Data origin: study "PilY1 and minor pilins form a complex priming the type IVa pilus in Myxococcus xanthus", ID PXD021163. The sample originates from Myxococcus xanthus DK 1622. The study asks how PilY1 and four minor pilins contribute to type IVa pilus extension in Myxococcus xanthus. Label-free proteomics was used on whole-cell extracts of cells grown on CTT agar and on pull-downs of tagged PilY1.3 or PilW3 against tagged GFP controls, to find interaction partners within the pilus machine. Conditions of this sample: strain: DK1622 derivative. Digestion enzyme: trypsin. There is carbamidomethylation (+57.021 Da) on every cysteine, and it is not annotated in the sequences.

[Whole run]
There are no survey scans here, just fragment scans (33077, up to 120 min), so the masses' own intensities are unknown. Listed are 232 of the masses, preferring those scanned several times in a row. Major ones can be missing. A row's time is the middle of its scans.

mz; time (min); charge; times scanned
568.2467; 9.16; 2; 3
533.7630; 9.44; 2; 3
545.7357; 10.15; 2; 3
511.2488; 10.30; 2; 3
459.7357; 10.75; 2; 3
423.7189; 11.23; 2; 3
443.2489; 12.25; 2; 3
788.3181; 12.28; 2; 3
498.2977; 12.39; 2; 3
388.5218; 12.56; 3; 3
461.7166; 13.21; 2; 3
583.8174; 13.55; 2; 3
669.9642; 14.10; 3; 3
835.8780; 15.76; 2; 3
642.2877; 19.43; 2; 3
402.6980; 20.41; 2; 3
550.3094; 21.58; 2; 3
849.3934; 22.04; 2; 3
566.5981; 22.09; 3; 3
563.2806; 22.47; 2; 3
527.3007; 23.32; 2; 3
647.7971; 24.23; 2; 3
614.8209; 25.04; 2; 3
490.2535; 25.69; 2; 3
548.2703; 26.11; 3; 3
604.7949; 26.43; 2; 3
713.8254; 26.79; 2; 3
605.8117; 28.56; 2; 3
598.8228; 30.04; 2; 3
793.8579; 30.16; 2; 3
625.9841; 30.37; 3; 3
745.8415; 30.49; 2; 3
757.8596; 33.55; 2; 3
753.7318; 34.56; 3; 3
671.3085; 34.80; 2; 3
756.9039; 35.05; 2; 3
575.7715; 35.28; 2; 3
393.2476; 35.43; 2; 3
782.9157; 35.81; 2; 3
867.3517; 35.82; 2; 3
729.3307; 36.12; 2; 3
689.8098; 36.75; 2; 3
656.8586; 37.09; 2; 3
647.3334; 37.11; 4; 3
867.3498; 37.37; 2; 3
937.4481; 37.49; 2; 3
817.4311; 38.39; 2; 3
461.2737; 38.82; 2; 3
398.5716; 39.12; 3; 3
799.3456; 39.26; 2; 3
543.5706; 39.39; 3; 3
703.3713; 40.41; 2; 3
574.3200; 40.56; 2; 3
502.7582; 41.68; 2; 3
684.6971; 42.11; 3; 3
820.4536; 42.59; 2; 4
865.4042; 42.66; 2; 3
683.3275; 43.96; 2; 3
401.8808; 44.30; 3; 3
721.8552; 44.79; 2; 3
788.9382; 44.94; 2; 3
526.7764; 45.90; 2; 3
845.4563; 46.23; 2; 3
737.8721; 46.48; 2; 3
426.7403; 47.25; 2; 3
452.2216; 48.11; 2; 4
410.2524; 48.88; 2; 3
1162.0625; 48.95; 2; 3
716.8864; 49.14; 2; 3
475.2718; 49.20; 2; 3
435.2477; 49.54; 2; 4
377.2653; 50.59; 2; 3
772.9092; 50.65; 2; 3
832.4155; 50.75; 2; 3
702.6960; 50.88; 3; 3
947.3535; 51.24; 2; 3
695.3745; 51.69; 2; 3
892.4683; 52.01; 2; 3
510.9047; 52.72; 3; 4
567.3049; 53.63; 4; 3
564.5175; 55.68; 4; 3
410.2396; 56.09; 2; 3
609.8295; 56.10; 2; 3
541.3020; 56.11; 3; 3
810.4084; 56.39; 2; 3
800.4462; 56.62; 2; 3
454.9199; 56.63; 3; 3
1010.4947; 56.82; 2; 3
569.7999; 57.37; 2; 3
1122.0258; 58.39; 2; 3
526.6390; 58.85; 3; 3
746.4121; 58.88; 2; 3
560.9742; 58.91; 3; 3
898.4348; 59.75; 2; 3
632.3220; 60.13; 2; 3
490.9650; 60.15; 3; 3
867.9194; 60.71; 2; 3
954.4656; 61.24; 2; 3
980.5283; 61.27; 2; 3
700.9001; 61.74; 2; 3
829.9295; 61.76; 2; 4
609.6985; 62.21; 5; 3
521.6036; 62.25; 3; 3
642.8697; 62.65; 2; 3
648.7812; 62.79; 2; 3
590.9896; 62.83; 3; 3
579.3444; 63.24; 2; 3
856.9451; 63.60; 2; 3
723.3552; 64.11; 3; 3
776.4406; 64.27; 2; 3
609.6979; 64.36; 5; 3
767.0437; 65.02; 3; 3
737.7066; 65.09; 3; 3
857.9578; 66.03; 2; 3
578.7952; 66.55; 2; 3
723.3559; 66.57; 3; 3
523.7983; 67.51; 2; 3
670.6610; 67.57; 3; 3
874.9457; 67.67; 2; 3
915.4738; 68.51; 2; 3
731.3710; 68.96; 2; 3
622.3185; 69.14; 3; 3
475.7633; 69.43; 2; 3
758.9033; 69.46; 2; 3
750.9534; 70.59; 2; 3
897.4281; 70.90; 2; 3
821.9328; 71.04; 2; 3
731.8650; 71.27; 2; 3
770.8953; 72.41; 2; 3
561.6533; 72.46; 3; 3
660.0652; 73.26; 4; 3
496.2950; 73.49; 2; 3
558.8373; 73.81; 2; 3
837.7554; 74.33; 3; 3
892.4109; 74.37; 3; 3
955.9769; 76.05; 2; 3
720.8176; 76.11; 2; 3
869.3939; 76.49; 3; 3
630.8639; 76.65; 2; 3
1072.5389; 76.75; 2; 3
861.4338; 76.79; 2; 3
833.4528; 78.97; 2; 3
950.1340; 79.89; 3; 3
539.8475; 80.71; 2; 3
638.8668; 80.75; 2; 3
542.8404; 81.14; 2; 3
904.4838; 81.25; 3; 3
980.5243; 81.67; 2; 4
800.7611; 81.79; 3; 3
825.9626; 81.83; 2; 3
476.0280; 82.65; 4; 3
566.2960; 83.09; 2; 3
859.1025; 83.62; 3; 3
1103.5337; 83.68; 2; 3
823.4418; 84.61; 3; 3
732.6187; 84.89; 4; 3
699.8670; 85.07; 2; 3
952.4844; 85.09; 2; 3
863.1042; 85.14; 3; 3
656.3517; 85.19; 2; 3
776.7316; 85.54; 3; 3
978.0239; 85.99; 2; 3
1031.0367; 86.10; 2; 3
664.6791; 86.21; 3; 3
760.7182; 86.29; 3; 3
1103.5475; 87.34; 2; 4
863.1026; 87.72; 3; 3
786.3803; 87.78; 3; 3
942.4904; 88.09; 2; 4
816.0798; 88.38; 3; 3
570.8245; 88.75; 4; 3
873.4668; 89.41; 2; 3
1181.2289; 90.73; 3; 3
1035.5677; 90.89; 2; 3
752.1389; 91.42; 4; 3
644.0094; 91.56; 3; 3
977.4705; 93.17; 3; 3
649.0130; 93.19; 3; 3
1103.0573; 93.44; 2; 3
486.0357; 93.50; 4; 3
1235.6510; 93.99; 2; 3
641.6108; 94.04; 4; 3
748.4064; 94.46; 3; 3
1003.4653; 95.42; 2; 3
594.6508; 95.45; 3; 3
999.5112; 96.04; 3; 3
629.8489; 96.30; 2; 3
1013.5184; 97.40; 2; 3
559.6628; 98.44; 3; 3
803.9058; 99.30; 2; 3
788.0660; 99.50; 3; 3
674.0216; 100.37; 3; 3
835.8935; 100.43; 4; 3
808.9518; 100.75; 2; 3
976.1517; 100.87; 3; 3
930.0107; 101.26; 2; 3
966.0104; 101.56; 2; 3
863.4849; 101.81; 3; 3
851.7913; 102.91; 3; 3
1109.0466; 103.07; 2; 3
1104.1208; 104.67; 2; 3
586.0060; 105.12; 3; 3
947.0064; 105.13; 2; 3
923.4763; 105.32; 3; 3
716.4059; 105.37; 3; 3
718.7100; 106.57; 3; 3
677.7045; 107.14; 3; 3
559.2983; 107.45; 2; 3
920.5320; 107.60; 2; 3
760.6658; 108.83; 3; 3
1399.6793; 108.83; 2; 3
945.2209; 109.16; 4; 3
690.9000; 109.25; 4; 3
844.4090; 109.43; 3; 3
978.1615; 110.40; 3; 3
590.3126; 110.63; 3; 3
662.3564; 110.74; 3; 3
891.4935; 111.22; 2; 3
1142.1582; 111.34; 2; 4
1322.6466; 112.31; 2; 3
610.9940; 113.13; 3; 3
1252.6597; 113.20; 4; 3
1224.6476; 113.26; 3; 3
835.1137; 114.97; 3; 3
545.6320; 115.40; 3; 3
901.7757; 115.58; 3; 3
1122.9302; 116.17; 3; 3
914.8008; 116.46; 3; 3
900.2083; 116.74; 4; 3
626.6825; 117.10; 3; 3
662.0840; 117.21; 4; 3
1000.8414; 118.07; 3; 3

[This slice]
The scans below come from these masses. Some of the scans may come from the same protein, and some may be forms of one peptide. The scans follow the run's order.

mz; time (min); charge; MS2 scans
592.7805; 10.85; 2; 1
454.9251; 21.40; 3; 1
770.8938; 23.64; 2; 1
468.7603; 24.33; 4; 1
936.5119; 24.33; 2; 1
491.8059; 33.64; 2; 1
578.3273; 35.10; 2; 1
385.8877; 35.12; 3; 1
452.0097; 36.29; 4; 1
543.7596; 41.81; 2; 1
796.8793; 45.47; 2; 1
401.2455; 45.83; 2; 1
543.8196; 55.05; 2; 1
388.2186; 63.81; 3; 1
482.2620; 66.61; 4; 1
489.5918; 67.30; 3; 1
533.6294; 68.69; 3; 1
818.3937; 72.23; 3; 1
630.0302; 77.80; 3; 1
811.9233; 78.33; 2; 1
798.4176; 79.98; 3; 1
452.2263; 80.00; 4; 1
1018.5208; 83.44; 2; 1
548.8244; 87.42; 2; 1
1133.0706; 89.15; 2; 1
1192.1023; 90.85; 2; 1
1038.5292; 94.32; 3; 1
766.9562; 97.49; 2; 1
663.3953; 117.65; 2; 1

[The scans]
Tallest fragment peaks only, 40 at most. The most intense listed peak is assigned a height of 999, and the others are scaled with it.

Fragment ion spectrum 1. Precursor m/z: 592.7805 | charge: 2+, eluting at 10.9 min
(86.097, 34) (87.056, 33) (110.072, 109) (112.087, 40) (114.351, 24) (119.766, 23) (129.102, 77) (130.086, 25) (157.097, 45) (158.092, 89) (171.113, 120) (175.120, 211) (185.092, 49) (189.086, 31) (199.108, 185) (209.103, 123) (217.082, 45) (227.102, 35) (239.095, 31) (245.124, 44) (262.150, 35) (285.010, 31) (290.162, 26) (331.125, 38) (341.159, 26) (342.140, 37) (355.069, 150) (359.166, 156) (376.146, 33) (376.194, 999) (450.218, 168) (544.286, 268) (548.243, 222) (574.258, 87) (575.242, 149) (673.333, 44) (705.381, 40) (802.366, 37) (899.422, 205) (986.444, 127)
Labelled peaks:
175.120,y1 +R
544.286,y5
673.333,y6 +E
802.366,y7 +E
899.422,y8 +P
450.218,y8++
986.444,y9 +S
199.108,b2 +TP
158.092,y1-NH3
171.113,a2
112.087,immonium R-NH3
Hits: {"TPSPEEPSQGR": 0.99}

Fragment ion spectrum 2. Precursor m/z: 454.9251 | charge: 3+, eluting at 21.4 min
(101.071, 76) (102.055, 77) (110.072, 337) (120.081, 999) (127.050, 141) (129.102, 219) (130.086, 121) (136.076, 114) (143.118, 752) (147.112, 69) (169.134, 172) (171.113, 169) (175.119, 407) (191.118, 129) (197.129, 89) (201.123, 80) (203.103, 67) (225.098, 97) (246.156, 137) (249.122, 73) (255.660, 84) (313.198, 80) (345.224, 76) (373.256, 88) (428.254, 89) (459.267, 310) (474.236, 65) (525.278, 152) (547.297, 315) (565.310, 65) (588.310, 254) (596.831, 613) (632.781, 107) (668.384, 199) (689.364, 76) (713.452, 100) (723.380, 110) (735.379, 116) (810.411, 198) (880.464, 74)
Labelled peaks:
175.119,y1 +R
373.256,y3 +VV
255.660,y4++ +H
668.384,y6 +GT
880.464,y8 +PD
547.297,y10++ +GR
596.831,y11++ +V
171.113,b2 +GL
735.379,b8-NH3
143.118,a2
313.198,internal VGR
110.072,immonium H
Hits: {"GLVGRPDGTHVVR": 0.99}

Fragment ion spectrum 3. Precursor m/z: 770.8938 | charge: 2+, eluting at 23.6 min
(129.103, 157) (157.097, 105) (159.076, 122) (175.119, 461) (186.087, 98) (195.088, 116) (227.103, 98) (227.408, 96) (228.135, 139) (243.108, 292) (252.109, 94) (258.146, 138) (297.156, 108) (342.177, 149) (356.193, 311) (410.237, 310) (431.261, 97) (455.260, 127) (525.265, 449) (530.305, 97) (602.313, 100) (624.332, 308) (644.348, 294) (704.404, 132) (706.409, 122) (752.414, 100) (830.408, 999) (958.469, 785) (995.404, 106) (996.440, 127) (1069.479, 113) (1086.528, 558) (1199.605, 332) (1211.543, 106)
Labelled peaks:
175.119,y1 +R
530.305,y5
644.348,y6 +N
830.408,y8 +GE
958.469,y9 +Q
1086.528,y10 +Q
1199.605,y11 +L
157.097,b2 +VG
228.135,b3 +A
342.177,b4 +N
455.260,b5 +L
129.103,a2
186.087,internal AN
243.108,internal GAN
356.193,internal NLQ
Hits: {"VGANLQQGENANAVR": 0.99}

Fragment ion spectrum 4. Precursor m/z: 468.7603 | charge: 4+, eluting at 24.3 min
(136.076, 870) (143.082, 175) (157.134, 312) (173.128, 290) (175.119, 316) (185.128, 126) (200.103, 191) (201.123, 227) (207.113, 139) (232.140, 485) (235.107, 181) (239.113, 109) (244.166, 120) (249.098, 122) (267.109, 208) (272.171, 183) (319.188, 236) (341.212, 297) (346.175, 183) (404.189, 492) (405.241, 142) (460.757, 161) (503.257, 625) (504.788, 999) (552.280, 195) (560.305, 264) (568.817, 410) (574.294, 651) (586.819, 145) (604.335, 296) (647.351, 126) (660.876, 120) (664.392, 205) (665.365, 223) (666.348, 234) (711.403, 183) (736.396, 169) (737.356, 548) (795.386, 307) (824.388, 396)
Labelled peaks:
175.119,y1 +R
341.212,y6++
405.241,y7++ +Q
504.788,y9++ +AQ
568.817,y10++ +Q
604.335,y11++ +A
660.876,y12++ +L
711.403,y13++ +T
185.128,b2 +AL
552.280,b5 +EHT
665.365,b6 +L
736.396,b7 +A
664.392,y6-NH3
460.757,y8-NH3++
560.305,y10-NH3++
647.351,b6-H2O
157.134,a2
Hits: {"ALEHTLAQAQQPGRPVR": 0.99}
Further peaks fit a co-eluting peptide: LSYAVGDGR, 2+, precursor 469.24. Ions: b2 201.123, y2 232.140, y4 404.189, y5 503.257, y6 574.294, y7 737.356, y8 824.388

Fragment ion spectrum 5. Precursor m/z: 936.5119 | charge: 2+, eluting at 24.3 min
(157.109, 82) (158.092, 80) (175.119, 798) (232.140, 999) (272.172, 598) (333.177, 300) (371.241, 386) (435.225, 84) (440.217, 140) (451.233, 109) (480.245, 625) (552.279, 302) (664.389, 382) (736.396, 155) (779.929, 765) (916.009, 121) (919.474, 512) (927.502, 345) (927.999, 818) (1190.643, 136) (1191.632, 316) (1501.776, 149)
Same neutral mass as scan 4, at another charge and at about the same time. The peaks in common include that scan's b5, b7 and y1.
Labelled peaks:
175.119,y1 +R
371.241,y3 +PV
779.929,y14++
451.233,b4
552.279,b5 +T
736.396,b7 +LA
1191.632,b11
1501.776,b14 +PGR
157.109,y1-H2O
158.092,y1-NH3
664.389,y6-NH3
1190.643,y11-NH3
927.502,precursor-H2O++
927.999,precursor-NH3++
Hits: {"ALEHTLAQAQQPGRPVR": 0.90}

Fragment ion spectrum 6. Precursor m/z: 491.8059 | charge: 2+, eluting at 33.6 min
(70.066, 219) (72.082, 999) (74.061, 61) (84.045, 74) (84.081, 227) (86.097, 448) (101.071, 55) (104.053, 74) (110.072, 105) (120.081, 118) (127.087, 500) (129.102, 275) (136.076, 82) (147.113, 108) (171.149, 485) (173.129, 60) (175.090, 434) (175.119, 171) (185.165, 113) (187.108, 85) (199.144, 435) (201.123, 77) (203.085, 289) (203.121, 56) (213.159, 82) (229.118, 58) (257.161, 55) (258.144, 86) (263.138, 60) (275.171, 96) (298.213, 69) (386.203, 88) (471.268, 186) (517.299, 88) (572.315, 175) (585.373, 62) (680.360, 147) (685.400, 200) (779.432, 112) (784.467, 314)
Labelled peaks:
175.119,y1 +R
471.268,y4 +PQA
572.315,y5 +T
685.400,y6 +L
784.467,y7 +V
199.144,b2 +VV
298.213,b3 +V
171.149,a2
185.165,internal VL-CO
213.159,internal VL
70.066,immonium P
72.082,immonium V
74.061,immonium T
84.045,immonium Q-NH3
86.097,immonium L/I
101.071,immonium Q
Hits: {"VVVLTPQAR": 0.99}

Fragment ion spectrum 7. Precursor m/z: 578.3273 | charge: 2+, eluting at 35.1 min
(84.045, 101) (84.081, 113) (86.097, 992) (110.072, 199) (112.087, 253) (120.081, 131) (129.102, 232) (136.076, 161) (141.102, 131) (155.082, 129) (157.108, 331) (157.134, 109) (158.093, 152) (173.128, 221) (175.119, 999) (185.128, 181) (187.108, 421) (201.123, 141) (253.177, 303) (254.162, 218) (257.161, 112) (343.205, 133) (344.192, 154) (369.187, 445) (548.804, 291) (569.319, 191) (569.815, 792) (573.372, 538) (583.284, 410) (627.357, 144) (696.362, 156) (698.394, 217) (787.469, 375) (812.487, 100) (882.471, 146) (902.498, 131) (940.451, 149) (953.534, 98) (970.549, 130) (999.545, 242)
Labelled peaks:
175.119,y1 +R
573.372,y5
787.469,y7 +VD
902.498,y8 +D
999.545,y9 +P
254.162,b2 +RP
369.187,b3 +D
583.284,b5 +VD
696.362,b6 +I
882.471,b8 +VS
157.108,y1-H2O
158.093,y1-NH3
257.161,y2-NH3
343.205,y3-H2O
344.192,y3-NH3
569.319,precursor-H2O++
569.815,precursor-NH3++
187.108,internal VS
86.097,immonium L/I
112.087,immonium R-NH3
Hits: {"RPDVDIVSVR": 0.99}

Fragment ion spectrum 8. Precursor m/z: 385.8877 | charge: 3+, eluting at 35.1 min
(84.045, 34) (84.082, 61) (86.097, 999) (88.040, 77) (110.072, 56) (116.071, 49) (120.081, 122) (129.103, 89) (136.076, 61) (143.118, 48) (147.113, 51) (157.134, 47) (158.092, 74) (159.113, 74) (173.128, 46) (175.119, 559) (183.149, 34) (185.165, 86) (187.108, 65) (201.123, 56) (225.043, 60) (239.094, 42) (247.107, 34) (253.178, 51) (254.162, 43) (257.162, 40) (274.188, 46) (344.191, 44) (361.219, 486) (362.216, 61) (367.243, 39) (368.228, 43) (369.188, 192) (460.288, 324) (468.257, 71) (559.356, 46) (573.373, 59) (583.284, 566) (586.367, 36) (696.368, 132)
The same neutral mass as scan 7, at another charge and at about the same time. Shared peaks include scan 7's b2, b3, b5, b6, y1 and y5.
Labelled peaks:
175.119,y1 +R
274.188,y2 +V
361.219,y3 +S
460.288,y4 +V
573.373,y5 +I
254.162,b2 +RP
369.188,b3 +D
468.257,b4 +V
583.284,b5 +D
696.368,b6 +I
158.092,y1-NH3
257.162,y2-NH3
344.191,y3-NH3
159.113,internal VS-CO
187.108,internal VS
86.097,immonium L/I
88.040,immonium D
Hits: {"RPDVDIVSVR": 0.99}

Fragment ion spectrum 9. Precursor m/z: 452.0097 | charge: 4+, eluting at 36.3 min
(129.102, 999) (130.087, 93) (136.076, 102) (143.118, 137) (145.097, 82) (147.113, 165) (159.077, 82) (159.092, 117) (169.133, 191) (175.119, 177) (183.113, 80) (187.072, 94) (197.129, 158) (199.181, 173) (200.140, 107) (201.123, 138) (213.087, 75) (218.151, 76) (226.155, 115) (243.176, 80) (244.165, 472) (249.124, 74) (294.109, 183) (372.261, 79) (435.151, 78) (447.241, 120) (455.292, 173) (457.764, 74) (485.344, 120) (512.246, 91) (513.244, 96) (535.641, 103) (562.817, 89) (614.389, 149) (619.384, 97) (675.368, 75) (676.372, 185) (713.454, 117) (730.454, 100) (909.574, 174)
Labelled peaks:
147.113,y1 +K
244.165,y2 +P
372.261,y3 +K
485.344,y4 +L
243.176,y4++
614.389,y5 +E
713.454,y6 +V
909.574,y8 +PV
455.292,y8++
619.384,y11++ +EAK
129.102,y1-H2O
130.087,y1-NH3
226.155,y2-H2O
Hits: {"NPDAAVEAKPVVELKPK": 0.99}

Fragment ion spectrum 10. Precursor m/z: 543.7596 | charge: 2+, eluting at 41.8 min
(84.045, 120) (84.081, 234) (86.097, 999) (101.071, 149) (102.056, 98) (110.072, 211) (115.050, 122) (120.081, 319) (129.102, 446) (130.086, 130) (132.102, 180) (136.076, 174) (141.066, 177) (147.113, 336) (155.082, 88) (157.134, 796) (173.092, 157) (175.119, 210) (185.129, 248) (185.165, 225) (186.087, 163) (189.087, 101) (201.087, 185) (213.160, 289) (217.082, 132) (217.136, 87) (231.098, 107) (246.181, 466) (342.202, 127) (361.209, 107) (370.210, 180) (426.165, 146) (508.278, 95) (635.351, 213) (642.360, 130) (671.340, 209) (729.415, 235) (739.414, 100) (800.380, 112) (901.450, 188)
Labelled peaks:
147.113,y1 +K
246.181,y2 +V
361.209,y3 +D
508.278,y4 +F
671.340,y5 +Y
800.380,y6 +E
115.050,b2 +GG
186.087,b3 +A
129.102,y1-H2O
130.086,y1-NH3
426.165,internal YFD
84.045,immonium E-H2O
84.081,immonium K-NH3
102.056,immonium E
120.081,immonium F
136.076,immonium Y
Hits: {"GGATEYFDVK": 0.99}

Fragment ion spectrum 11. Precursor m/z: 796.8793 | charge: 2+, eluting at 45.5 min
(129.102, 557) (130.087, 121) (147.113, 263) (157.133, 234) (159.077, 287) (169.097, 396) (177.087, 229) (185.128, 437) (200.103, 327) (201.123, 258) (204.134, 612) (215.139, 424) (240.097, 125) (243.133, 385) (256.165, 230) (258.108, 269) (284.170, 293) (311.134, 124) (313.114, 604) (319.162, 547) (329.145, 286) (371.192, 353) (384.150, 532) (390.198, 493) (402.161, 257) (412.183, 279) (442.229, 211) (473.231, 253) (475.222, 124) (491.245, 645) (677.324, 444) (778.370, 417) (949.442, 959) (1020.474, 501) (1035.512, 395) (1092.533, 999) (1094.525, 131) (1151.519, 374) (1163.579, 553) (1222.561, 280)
Labelled peaks:
147.113,y1 +K
284.170,y2 +H
949.442,y7
475.222,y7++
1020.474,y8 +A
1151.519,y9 +M
1222.561,y10 +A
243.133,b2 +LE
371.192,b3 +Q
442.229,b4 +A
129.102,y1-H2O
130.087,y1-NH3
215.139,a2
311.134,internal EQA-H2O
329.145,internal EQA
Hits: {"LEQAMAPYFEEHK": 0.90}

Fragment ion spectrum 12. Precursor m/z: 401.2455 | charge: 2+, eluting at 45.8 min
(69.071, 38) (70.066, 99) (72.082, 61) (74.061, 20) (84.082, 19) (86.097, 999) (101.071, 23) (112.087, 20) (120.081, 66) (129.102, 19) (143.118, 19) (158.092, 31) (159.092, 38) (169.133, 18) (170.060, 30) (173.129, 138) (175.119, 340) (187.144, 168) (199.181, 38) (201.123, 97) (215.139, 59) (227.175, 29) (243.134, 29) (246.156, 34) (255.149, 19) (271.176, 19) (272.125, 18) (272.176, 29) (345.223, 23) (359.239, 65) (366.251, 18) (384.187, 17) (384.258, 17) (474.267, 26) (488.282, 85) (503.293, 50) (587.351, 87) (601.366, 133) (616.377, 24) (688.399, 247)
Labelled peaks:
175.119,y1 +R
246.156,y2 +A
359.239,y3 +L
488.282,y4 +E
601.366,y5 +L
688.399,y6 +S
201.123,b2 +IS
158.092,y1-NH3
173.129,a2
215.139,internal LE-CO
243.134,internal LE
86.097,immonium L/I
112.087,immonium R-NH3
Hits: {"ISLELAR": 0.99}

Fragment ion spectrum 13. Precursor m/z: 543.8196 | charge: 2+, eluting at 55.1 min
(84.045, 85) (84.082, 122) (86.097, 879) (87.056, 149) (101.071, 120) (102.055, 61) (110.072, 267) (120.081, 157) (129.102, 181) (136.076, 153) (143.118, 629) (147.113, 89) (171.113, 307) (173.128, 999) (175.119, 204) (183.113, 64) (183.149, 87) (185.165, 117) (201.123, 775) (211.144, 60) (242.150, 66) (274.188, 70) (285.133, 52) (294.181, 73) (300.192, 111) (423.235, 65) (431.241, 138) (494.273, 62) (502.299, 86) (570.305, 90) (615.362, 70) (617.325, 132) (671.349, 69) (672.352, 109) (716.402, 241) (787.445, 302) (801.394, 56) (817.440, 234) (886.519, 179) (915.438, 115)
Labelled peaks:
147.113,y1 +K
294.181,y2 +F
431.241,y3 +H
615.362,y5 +AL
716.402,y6 +T
787.445,y7 +A
886.519,y8 +V
201.123,b2 +SL
300.192,b3 +V
129.102,y1-H2O
183.113,b2-H2O
173.128,a2
143.118,internal VA-CO
171.113,internal VA
285.133,internal HF
423.235,internal TALH
84.082,immonium K-NH3
86.097,immonium L/I
110.072,immonium H
120.081,immonium F
Hits: {"SLVATALHFK": 0.99}

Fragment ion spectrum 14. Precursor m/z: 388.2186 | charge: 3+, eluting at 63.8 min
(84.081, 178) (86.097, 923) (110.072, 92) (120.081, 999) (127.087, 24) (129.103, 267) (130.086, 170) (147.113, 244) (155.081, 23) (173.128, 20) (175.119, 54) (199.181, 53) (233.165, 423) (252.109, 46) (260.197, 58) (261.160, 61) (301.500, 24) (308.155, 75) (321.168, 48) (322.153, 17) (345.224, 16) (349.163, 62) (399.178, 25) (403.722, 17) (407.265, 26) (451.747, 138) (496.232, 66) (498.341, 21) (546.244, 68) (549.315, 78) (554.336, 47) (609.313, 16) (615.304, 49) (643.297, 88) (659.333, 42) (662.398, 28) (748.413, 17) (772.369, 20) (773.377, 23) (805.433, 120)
Labelled peaks:
147.113,y1 +K
260.197,y2 +I
407.265,y3 +F
554.336,y4 +F
748.413,y6 +GH
805.433,y7 +G
451.747,y8++ +P
301.500,y8+++
261.160,b2 +LF
609.313,b6
129.103,y1-H2O
130.086,y1-NH3
233.165,a2
127.087,internal PG-CO
155.081,internal PG
252.109,internal GGH
349.163,internal PGGH
399.178,internal GGHF
496.232,internal PGGHF
643.297,internal PGGHFF
84.081,immonium K-NH3
86.097,immonium L/I
110.072,immonium H
120.081,immonium F
Hits: {"LFPGGHFFIK": 0.99}

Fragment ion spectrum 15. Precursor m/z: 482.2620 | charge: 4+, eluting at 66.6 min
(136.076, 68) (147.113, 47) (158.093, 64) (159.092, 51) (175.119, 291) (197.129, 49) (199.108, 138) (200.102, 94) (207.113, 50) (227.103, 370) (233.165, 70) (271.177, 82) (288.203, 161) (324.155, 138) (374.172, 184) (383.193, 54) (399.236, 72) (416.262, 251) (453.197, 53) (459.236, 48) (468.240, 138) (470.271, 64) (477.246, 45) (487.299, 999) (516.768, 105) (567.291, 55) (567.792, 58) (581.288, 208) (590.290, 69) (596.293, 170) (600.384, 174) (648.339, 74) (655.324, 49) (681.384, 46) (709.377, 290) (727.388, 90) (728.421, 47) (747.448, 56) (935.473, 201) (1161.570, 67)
Labelled peaks:
175.119,y1 +R
288.203,y2 +L
416.262,y3 +Q
487.299,y4 +A
600.384,y5 +I
747.448,y6 +F
227.103,b2 +EP
477.246,b4 +IH
727.388,b6 +HL
590.290,b10++
158.093,y1-NH3
271.177,y2-NH3
399.236,y3-NH3
470.271,y4-NH3
459.236,b4-H2O
596.293,b5-H2O
709.377,b6-H2O
935.473,b8-H2O
468.240,b8-H2O++
516.768,b9-H2O++
1161.570,b10-H2O
581.288,b10-H2O++
199.108,a2
200.102,internal AQ
324.155,internal PEP
374.172,internal PEF
453.197,internal PEPE
Hits: {"EPIHHLPEPEFIAQLR": 0.99}

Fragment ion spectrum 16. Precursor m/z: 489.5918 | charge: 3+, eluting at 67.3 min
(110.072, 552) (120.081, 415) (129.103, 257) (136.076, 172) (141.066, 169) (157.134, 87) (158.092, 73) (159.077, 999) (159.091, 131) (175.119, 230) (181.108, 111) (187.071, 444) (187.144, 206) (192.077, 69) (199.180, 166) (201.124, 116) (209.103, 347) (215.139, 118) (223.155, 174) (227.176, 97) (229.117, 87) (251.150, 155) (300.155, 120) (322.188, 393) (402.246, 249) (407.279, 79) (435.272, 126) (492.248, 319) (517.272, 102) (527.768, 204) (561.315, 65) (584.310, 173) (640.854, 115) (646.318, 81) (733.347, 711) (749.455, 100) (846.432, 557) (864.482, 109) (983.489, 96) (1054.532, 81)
Labelled peaks:
175.119,y1 +R
402.246,y3 +LN
517.272,y4 +D
646.318,y5 +E
733.347,y6 +S
846.432,y7 +I
983.489,y8 +H
492.248,y8++
1054.532,y9 +A
527.768,y9++
584.310,y10++ +L
640.854,y11++ +L
187.071,b2 +DA
300.155,b3 +L
158.092,y1-NH3
159.077,a2
181.108,internal AH-CO
199.180,internal LL-CO
201.124,internal IS
209.103,internal AH
223.155,internal HI-CO
227.176,internal LL
229.117,internal DL
251.150,internal HI
322.188,internal LAH
435.272,internal LLAH
110.072,immonium H
Hits: {"DALLAHISEDLNR": 0.99}

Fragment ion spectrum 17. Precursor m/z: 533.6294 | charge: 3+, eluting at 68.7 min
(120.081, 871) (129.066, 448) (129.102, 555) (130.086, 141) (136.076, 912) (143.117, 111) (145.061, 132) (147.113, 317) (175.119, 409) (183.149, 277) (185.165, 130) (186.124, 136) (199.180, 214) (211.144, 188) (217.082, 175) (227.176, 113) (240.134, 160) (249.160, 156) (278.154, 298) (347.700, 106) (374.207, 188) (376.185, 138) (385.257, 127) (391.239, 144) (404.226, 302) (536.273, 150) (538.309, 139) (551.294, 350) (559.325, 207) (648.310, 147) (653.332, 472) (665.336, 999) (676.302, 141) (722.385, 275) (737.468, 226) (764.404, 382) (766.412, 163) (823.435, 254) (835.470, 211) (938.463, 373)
Labelled peaks:
175.119,y1 +R
404.226,y3 +TQ
551.294,y4 +F
665.336,y5 +N
764.404,y6 +V
186.124,b2 +GK
559.325,b5 +YPI
722.385,b6 +Y
835.470,b7 +L
648.310,y5-NH3
183.149,internal PI-CO
211.144,internal PI
374.207,internal YPI
120.081,immonium F
136.076,immonium Y
Hits: {"GKYPIYLVNFTQR": 0.99}

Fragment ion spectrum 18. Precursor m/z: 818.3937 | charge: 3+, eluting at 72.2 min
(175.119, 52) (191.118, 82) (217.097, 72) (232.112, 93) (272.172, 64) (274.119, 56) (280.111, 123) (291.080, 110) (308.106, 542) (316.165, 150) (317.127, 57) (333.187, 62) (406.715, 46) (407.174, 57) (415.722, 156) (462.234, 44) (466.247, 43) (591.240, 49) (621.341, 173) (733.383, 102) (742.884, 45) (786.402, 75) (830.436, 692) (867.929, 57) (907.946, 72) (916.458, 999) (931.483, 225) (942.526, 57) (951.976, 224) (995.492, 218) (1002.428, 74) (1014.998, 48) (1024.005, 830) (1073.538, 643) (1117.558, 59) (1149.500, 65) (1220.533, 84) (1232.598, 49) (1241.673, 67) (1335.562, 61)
Labelled peaks:
175.119,y1 +R
272.172,y2 +P
942.526,y8
1241.673,y11 +VAE
621.341,y11++
742.884,y14++ +GAD
786.402,y15++ +S
867.929,y16++ +Y
916.458,y17++ +P
951.976,y18++ +A
995.492,y19++ +S
1024.005,y20++ +G
1073.538,y21++ +V
308.106,b2 +FC
407.174,b3 +V
907.946,y17-NH3++
1014.998,y20-H2O++
280.111,a2
317.127,internal CVG
591.240,internal PYSGAD
Hits: {"FCVGSAPYSGADVAETGGWLRPR": 0.99}

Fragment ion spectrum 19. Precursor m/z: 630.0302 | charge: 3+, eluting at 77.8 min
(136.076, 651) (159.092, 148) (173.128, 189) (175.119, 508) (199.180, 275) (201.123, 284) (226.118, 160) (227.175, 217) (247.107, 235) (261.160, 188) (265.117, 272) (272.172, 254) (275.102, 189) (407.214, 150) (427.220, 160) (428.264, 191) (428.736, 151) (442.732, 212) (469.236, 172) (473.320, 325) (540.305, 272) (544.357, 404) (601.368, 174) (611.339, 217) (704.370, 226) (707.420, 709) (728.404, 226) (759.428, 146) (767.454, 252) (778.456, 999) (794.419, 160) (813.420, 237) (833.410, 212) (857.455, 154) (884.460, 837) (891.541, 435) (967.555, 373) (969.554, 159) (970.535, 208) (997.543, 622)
Labelled peaks:
175.119,y1 +R
473.320,y4 +GLK
544.357,y5 +A
707.420,y6 +Y
778.456,y7 +A
891.541,y8 +L
813.420,b8
407.214,b8++
884.460,b9 +A
442.732,b9++
997.543,b10 +L
969.554,a10
199.180,internal LL-CO
227.175,internal LL
136.076,immonium Y
Hits: {"TREQGLAGALLAYAGLKR": 0.90}

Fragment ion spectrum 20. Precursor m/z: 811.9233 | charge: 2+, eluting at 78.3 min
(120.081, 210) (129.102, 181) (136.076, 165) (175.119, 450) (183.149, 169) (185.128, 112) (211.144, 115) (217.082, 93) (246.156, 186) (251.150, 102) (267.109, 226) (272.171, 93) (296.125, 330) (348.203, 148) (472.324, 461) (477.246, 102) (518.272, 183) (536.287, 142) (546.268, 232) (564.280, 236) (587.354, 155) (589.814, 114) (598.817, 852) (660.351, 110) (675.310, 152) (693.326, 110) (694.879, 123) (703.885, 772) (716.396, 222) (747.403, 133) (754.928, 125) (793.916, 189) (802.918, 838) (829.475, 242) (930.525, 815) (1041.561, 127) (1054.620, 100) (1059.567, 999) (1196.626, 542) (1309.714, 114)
Labelled peaks:
175.119,y1 +R
246.156,y2 +A
472.324,y4 +LI
587.354,y5 +D
716.396,y6 +E
829.475,y7 +I
930.525,y8 +T
1059.567,y9 +E
1196.626,y10 +H
598.817,y10++
1309.714,y11 +L
703.885,y12++ +P
747.403,y13++ +S
217.082,b2 +ES
564.280,b5 +PLH
693.326,b6 +E
1041.561,y9-H2O
589.814,y10-H2O++
694.879,y12-H2O++
296.125,b3-H2O
546.268,b5-H2O
675.310,b6-H2O
802.918,precursor-H2O++
183.149,internal PL-CO
185.128,internal IA
211.144,internal PL
251.150,internal LH
267.109,internal HE
348.203,internal PLH
477.246,internal PLHE
Hits: {"ESPLHETIEDLIAR": 0.99}

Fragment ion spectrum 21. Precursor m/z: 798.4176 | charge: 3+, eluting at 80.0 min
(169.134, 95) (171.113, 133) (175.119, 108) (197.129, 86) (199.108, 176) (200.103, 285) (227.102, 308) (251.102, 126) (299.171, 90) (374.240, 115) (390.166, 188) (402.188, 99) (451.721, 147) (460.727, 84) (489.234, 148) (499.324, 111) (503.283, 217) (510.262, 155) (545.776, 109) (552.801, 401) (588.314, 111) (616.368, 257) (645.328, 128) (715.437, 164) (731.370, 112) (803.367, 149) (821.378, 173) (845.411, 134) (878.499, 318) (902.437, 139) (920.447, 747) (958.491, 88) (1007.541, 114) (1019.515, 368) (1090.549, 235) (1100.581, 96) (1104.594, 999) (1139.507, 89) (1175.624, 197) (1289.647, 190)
Labelled peaks:
374.240,y3 +NIK
503.283,y4 +E
616.368,y5 +I
715.437,y6 +V
878.499,y7 +Y
1007.541,y8 +E
1104.594,y9 +P
552.801,y9++
1175.624,y10 +A
588.314,y10++
821.378,b8
920.447,b9 +V
460.727,b9++
1019.515,b10 +V
510.262,b10++
1090.549,b11 +A
545.776,b11++
1289.647,b13 +QA
645.328,b13++
803.367,b8-H2O
402.188,b8-H2O++
902.437,b9-H2O
451.721,b9-H2O++
171.113,internal VA
199.108,internal PE-CO
200.103,internal AQ
227.102,internal PE
299.171,internal VAQ
390.166,internal PEY
489.234,internal PEYV
Hits: {"KGFDTQGSVVAQAPEYVIENIK": 0.99}

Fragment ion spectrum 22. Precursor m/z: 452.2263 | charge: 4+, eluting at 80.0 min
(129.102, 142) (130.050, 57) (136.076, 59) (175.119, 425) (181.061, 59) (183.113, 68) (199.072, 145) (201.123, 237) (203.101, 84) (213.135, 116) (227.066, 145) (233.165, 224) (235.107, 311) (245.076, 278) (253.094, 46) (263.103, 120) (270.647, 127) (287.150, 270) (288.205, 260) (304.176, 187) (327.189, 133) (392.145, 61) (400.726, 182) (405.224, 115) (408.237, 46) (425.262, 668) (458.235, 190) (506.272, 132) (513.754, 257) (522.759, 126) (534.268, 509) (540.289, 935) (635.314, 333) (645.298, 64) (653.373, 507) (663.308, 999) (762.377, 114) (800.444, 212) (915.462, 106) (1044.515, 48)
Labelled peaks:
175.119,y1 +R
288.205,y2 +L
425.262,y3 +H
213.135,y3++
540.289,y4 +D
270.647,y4++
653.373,y5 +I
327.189,y5++
800.444,y6 +F
400.726,y6++
915.462,y7 +D
458.235,y7++
1044.515,y8 +E
522.759,y8++
304.176,b2 +FR
405.224,b3 +T
534.268,b4 +E
663.308,b5 +E
762.377,b6 +V
408.237,y3-NH3
513.754,y8-H2O++
287.150,b2-NH3
645.298,b5-H2O
506.272,a4
635.314,a5
227.066,internal ED-H2O
235.107,internal DF-CO
245.076,internal ED
253.094,internal DH
263.103,internal DF
392.145,internal EDF
Hits: {"FRTEEVEDFIDHLR": 0.99}

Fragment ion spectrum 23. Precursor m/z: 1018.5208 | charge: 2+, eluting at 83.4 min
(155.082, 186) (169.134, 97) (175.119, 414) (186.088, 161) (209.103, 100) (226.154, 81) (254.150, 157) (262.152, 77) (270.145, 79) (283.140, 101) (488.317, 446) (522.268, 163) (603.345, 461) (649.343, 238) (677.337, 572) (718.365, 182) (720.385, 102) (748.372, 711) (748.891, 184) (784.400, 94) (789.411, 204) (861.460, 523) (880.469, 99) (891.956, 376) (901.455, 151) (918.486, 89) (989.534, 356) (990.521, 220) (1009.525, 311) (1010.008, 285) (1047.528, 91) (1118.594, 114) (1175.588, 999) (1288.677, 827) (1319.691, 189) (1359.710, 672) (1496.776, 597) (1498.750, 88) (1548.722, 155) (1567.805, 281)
Labelled peaks:
175.119,y1 +R
262.152,y2 +S
488.317,y4 +LL
603.345,y5 +D
718.365,y6 +D
789.411,y7 +A
989.534,y9 +SL
1175.588,y11 +GE
1288.677,y12 +L
1359.710,y13 +A
1496.776,y14 +H
748.891,y14++
1567.805,y15 +A
784.400,y15++
891.956,y17++ +SQ
155.082,b2 +GP
254.150,b3 +V
677.337,b7
748.372,b8 +A
861.460,b9 +L
918.486,b10 +G
1047.528,b11 +E
1548.722,b16
522.268,b6-H2O
901.455,b10-NH3
226.154,a3
649.343,a7
1009.525,precursor-H2O++
1010.008,precursor-NH3++
209.103,internal AH
Hits: {"GPVSQAHALGESLADDLLSR": 0.99}

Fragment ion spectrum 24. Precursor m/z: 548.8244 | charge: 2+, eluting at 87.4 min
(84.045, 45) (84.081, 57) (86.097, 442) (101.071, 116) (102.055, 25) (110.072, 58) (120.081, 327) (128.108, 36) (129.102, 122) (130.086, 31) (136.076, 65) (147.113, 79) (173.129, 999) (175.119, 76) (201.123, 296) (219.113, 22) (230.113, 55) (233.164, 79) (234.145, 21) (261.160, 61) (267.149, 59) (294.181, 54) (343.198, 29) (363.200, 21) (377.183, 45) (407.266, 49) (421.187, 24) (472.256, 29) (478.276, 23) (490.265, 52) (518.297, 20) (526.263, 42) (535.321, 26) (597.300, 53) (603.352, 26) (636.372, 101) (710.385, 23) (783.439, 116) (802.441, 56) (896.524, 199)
Labelled peaks:
147.113,y1 +K
294.181,y2 +F
407.266,y3 +L
535.321,y4 +Q
636.372,y5 +T
783.439,y6 +F
896.524,y7 +L
201.123,b2 +TV
129.102,y1-H2O
130.086,y1-NH3
518.297,y4-NH3
173.129,a2
230.113,internal TQ
233.164,internal LF-CO
261.160,internal LF
343.198,internal TQL
377.183,internal FTQ
490.265,internal LFTQ
84.045,immonium Q-NH3
84.081,immonium K-NH3
86.097,immonium L/I
101.071,immonium Q
120.081,immonium F
Hits: {"TVLFTQLFK": 0.99}

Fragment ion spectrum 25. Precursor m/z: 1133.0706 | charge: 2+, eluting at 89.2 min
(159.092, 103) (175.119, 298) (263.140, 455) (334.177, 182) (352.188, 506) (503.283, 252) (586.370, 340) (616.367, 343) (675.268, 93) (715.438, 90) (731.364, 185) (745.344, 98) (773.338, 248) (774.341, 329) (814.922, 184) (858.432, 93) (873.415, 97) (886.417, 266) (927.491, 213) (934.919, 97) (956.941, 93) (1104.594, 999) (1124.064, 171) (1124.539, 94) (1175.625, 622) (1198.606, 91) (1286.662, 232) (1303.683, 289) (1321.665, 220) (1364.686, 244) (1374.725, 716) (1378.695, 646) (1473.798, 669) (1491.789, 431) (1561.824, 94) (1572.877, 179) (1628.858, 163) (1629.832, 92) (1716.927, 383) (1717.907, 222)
Compared with scan 21, the neutral mass is about 128.10 Da lighter. Shared peaks include that scan's y4, y5, y6, y9 and y10.
Labelled peaks:
503.283,y4
616.367,y5 +I
715.438,y6 +V
1104.594,y9 +PEY
1175.625,y10 +A
1303.683,y11 +Q
1374.725,y12 +A
1473.798,y13 +V
1572.877,y14 +V
1716.927,y16 +GS
1286.662,y11-NH3
675.268,b7-H2O
774.341,b8-H2O
873.415,b9-H2O
1124.064,precursor-H2O++
263.140,internal YV
731.364,internal PEYVIE
Hits: {"GFDTQGSVVAQAPEYVIENIK": 0.99}

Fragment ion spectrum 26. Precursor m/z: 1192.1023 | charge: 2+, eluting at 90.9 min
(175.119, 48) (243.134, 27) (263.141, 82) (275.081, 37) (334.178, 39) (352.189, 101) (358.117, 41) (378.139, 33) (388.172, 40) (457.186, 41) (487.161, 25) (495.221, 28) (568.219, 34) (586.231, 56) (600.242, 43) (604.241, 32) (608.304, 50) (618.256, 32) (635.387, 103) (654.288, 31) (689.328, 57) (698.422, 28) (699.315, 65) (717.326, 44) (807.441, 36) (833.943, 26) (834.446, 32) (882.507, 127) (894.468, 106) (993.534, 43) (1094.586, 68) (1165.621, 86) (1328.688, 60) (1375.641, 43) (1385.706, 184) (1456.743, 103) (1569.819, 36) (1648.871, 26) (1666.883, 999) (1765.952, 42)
Labelled peaks:
175.119,y1 +R
635.387,y5
807.441,y7 +GD
894.468,y8 +S
993.534,y9 +V
1094.586,y10 +T
1165.621,y11 +A
1328.688,y12 +Y
1385.706,y13 +G
1456.743,y14 +A
1569.819,y15 +L
1666.883,y16 +P
833.943,y16++
1765.952,y17 +V
243.134,b2 +LE
618.256,b6
717.326,b7 +V
1648.871,y16-H2O
600.242,b6-H2O
699.315,b7-H2O
689.328,a7
275.081,internal GGC
834.446,y16++ isotope
Hits: {"LEGGCTVPLAGYATVSGDTVFLR": 0.99}

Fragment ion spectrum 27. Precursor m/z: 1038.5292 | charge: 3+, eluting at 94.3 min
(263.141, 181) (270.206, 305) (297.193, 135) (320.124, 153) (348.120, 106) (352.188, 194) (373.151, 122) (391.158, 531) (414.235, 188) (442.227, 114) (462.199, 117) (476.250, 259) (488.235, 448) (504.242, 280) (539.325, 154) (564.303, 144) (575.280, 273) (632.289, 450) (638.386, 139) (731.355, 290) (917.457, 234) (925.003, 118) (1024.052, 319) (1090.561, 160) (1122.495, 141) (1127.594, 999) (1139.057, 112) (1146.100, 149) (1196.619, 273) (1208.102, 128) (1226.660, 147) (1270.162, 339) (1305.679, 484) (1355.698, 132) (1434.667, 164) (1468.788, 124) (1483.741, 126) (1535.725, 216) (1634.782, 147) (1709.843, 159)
Labelled peaks:
488.235,y4
632.289,y6 +GS
731.355,y7 +V
917.457,y9 +SV
1127.594,y11 +PI
564.303,y11++
1226.660,y12 +V
1355.698,y13 +E
1468.788,y14 +L
1024.052,y20++
1146.100,y22++ +ED
1196.619,y23++ +T
1305.679,y25++ +AF
391.158,b4
504.242,b5 +I
575.280,b6 +A
1270.162,b25++
373.151,b4-H2O
1090.561,b21-NH3++
476.250,a5
297.193,internal PAK
320.124,internal DFG
638.386,internal PAKLEV
Hits: {"ADFGIAFTEDGPQPAKLEVPISVVGSPEDK": 0.99}

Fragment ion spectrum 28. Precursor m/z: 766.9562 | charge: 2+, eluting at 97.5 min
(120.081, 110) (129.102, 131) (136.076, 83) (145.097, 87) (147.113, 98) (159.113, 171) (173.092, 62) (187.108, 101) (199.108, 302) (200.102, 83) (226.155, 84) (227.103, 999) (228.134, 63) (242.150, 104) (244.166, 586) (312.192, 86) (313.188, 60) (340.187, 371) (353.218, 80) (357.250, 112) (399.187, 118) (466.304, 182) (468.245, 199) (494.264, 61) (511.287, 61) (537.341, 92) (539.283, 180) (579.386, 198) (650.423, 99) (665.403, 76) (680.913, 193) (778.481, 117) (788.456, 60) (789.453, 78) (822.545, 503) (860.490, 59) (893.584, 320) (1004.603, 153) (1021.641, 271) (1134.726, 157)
Labelled peaks:
147.113,y1 +K
244.166,y2 +P
357.250,y3 +L
822.545,y8
893.584,y9 +A
1021.641,y10 +Q
1134.726,y11 +I
680.913,y13++ +PE
173.092,b2 +AT
399.187,b4 +PE
129.102,y1-H2O
226.155,y2-H2O
494.264,b5-H2O
145.097,a2
242.150,a3
199.108,internal TP
200.102,internal QA
227.103,internal PE
313.188,internal IQA
340.187,internal PEI
353.218,internal APLA
466.304,internal PLAAL
468.245,internal PEIQ
539.283,internal PEIQA
579.386,internal PLAALL
Hits: {"ATPEIQAPLAALLPK": 0.99}

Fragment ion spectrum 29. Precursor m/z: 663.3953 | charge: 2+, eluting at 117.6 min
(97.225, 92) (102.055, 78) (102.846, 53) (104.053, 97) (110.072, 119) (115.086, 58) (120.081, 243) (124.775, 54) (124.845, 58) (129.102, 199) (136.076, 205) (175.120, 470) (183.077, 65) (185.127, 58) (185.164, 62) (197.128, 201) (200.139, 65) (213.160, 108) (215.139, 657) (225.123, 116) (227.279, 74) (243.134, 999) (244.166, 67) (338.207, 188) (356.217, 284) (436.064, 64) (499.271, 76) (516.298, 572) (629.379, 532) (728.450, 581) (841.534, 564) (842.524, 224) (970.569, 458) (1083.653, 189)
Labelled peaks:
175.120,y1 +R
516.298,y4 +PML
629.379,y5 +L
728.450,y6 +V
841.534,y7 +L
970.569,y8 +E
1083.653,y9 +L
243.134,b2 +EL
356.217,b3 +L
499.271,y4-NH3
225.123,b2-H2O
338.207,b3-H2O
102.055,a1
215.139,a2
185.164,internal LV-CO
213.160,internal LV
104.053,immonium M
Hits: {"ELLELVLPMLR": 0.99}

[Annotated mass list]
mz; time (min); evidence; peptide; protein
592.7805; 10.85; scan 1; TPSPEEPSQGR; a variant or close relative of Translocation and assembly module TamB C-terminal domain-containing protein (A0AAE6KVN0)
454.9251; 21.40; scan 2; GLVGRPDGTHVVR; hemC
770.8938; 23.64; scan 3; VGANLQQGENANAVR; Translocation and assembly module TamB C-terminal domain-containing protein (A0AAE6KVN0)
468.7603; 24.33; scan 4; ALEHTLAQAQQPGRPVR; Thioesterase-like protein (Q1DE96)
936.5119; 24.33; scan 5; ALEHTLAQAQQPGRPVR; Thioesterase-like protein (Q1DE96)
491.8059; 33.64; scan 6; VVVLTPQAR; DEAD/DEAH box helicase (Q1D3N2)
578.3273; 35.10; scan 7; RPDVDIVSVR; hemC
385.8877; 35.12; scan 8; RPDVDIVSVR; hemC
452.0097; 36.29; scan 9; NPDAAVEAKPVVELKPK; DEAD/DEAH box helicase (Q1D3N2)
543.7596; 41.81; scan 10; GGATEYFDVK; Thioesterase-like protein (Q1DE96)
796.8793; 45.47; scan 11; LEQAMAPYFEEHK; DEAD/DEAH box helicase (Q1D3N2)
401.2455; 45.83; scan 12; ISLELAR; Thioesterase domain protein (Q1D6P2)
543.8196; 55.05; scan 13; SLVATALHFK; DEAD/DEAH box helicase (Q1D3N2)
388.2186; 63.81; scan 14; LFPGGHFFIK; Thioesterase domain protein (Q1D6P2)
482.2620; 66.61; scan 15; EPIHHLPEPEFIAQLR; Thioesterase domain protein (Q1D6P2)
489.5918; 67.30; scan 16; DALLAHISEDLNR; Thioesterase domain protein (Q1D6P2)
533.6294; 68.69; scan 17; GKYPIYLVNFTQR; DEAD/DEAH box helicase (Q1D3N2)
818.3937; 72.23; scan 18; FCVGSAPYSGADVAETGGWLRPR; Thioesterase-like protein (Q1DE96)
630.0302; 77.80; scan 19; TREQGLAGALLAYAGLKR; hemC
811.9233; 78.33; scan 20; ESPLHETIEDLIAR; DEAD/DEAH box helicase (Q1D3N2)
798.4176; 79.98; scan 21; KGFDTQGSVVAQAPEYVIENIK; DEAD/DEAH box helicase (Q1D3N2)
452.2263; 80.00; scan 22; FRTEEVEDFIDHLR; DEAD/DEAH box helicase (Q1D3N2)
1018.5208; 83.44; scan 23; GPVSQAHALGESLADDLLSR; hemC
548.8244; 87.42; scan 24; TVLFTQLFK; DEAD/DEAH box helicase (Q1D3N2)
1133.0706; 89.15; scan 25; GFDTQGSVVAQAPEYVIENIK; DEAD/DEAH box helicase (Q1D3N2)
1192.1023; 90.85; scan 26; LEGGCTVPLAGYATVSGDTVFLR; hemC
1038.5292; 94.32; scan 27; ADFGIAFTEDGPQPAKLEVPISVVGSPEDK; Thioesterase domain protein (Q1D6P2)
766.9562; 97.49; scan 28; ATPEIQAPLAALLPK; DEAD/DEAH box helicase (Q1D3N2)
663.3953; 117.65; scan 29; ELLELVLPMLR; Thioesterase domain protein (Q1D6P2)

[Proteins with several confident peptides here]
- Scans 1 and 3: 2 peptides of Translocation and assembly module TamB C-terminal domain-containing protein (BHS09_32485, A0AAE6KVN0) or of its close relatives.
- Scans 2, 7, 8, 19, 23 and 26: 5 peptides of Porphobilinogen deaminase (hemC, Q1D8Z8). These scans cover residues 139-148, 158-175, 237-272 and 277-296 of its 314 residues.
- Scans 4, 5, 10 and 18: 3 peptides of Thioesterase-like protein (MXAN_0761, Q1DE96). These scans cover residues 45-61, 115-124 and 154-176 of its 270 residues.
- Scans 6, 9, 11, 13, 17, 20, 21, 22, 24, 25 and 28: 11 peptides of DEAD/DEAH box helicase (MXAN_4573, Q1D3N2). These scans cover residues 2-16, 70-79, 223-249, 340-348, 372-393, 676-689, 708-724 and 772-793 of its 849 residues.
- Scans 12, 14, 15, 16, 27 and 29: 6 peptides of Thioesterase domain protein (MXAN_3486, Q1D6P2). These scans cover residues 114-120, 147-162, 176-216, 239-248 and 252-264 of its 270 residues.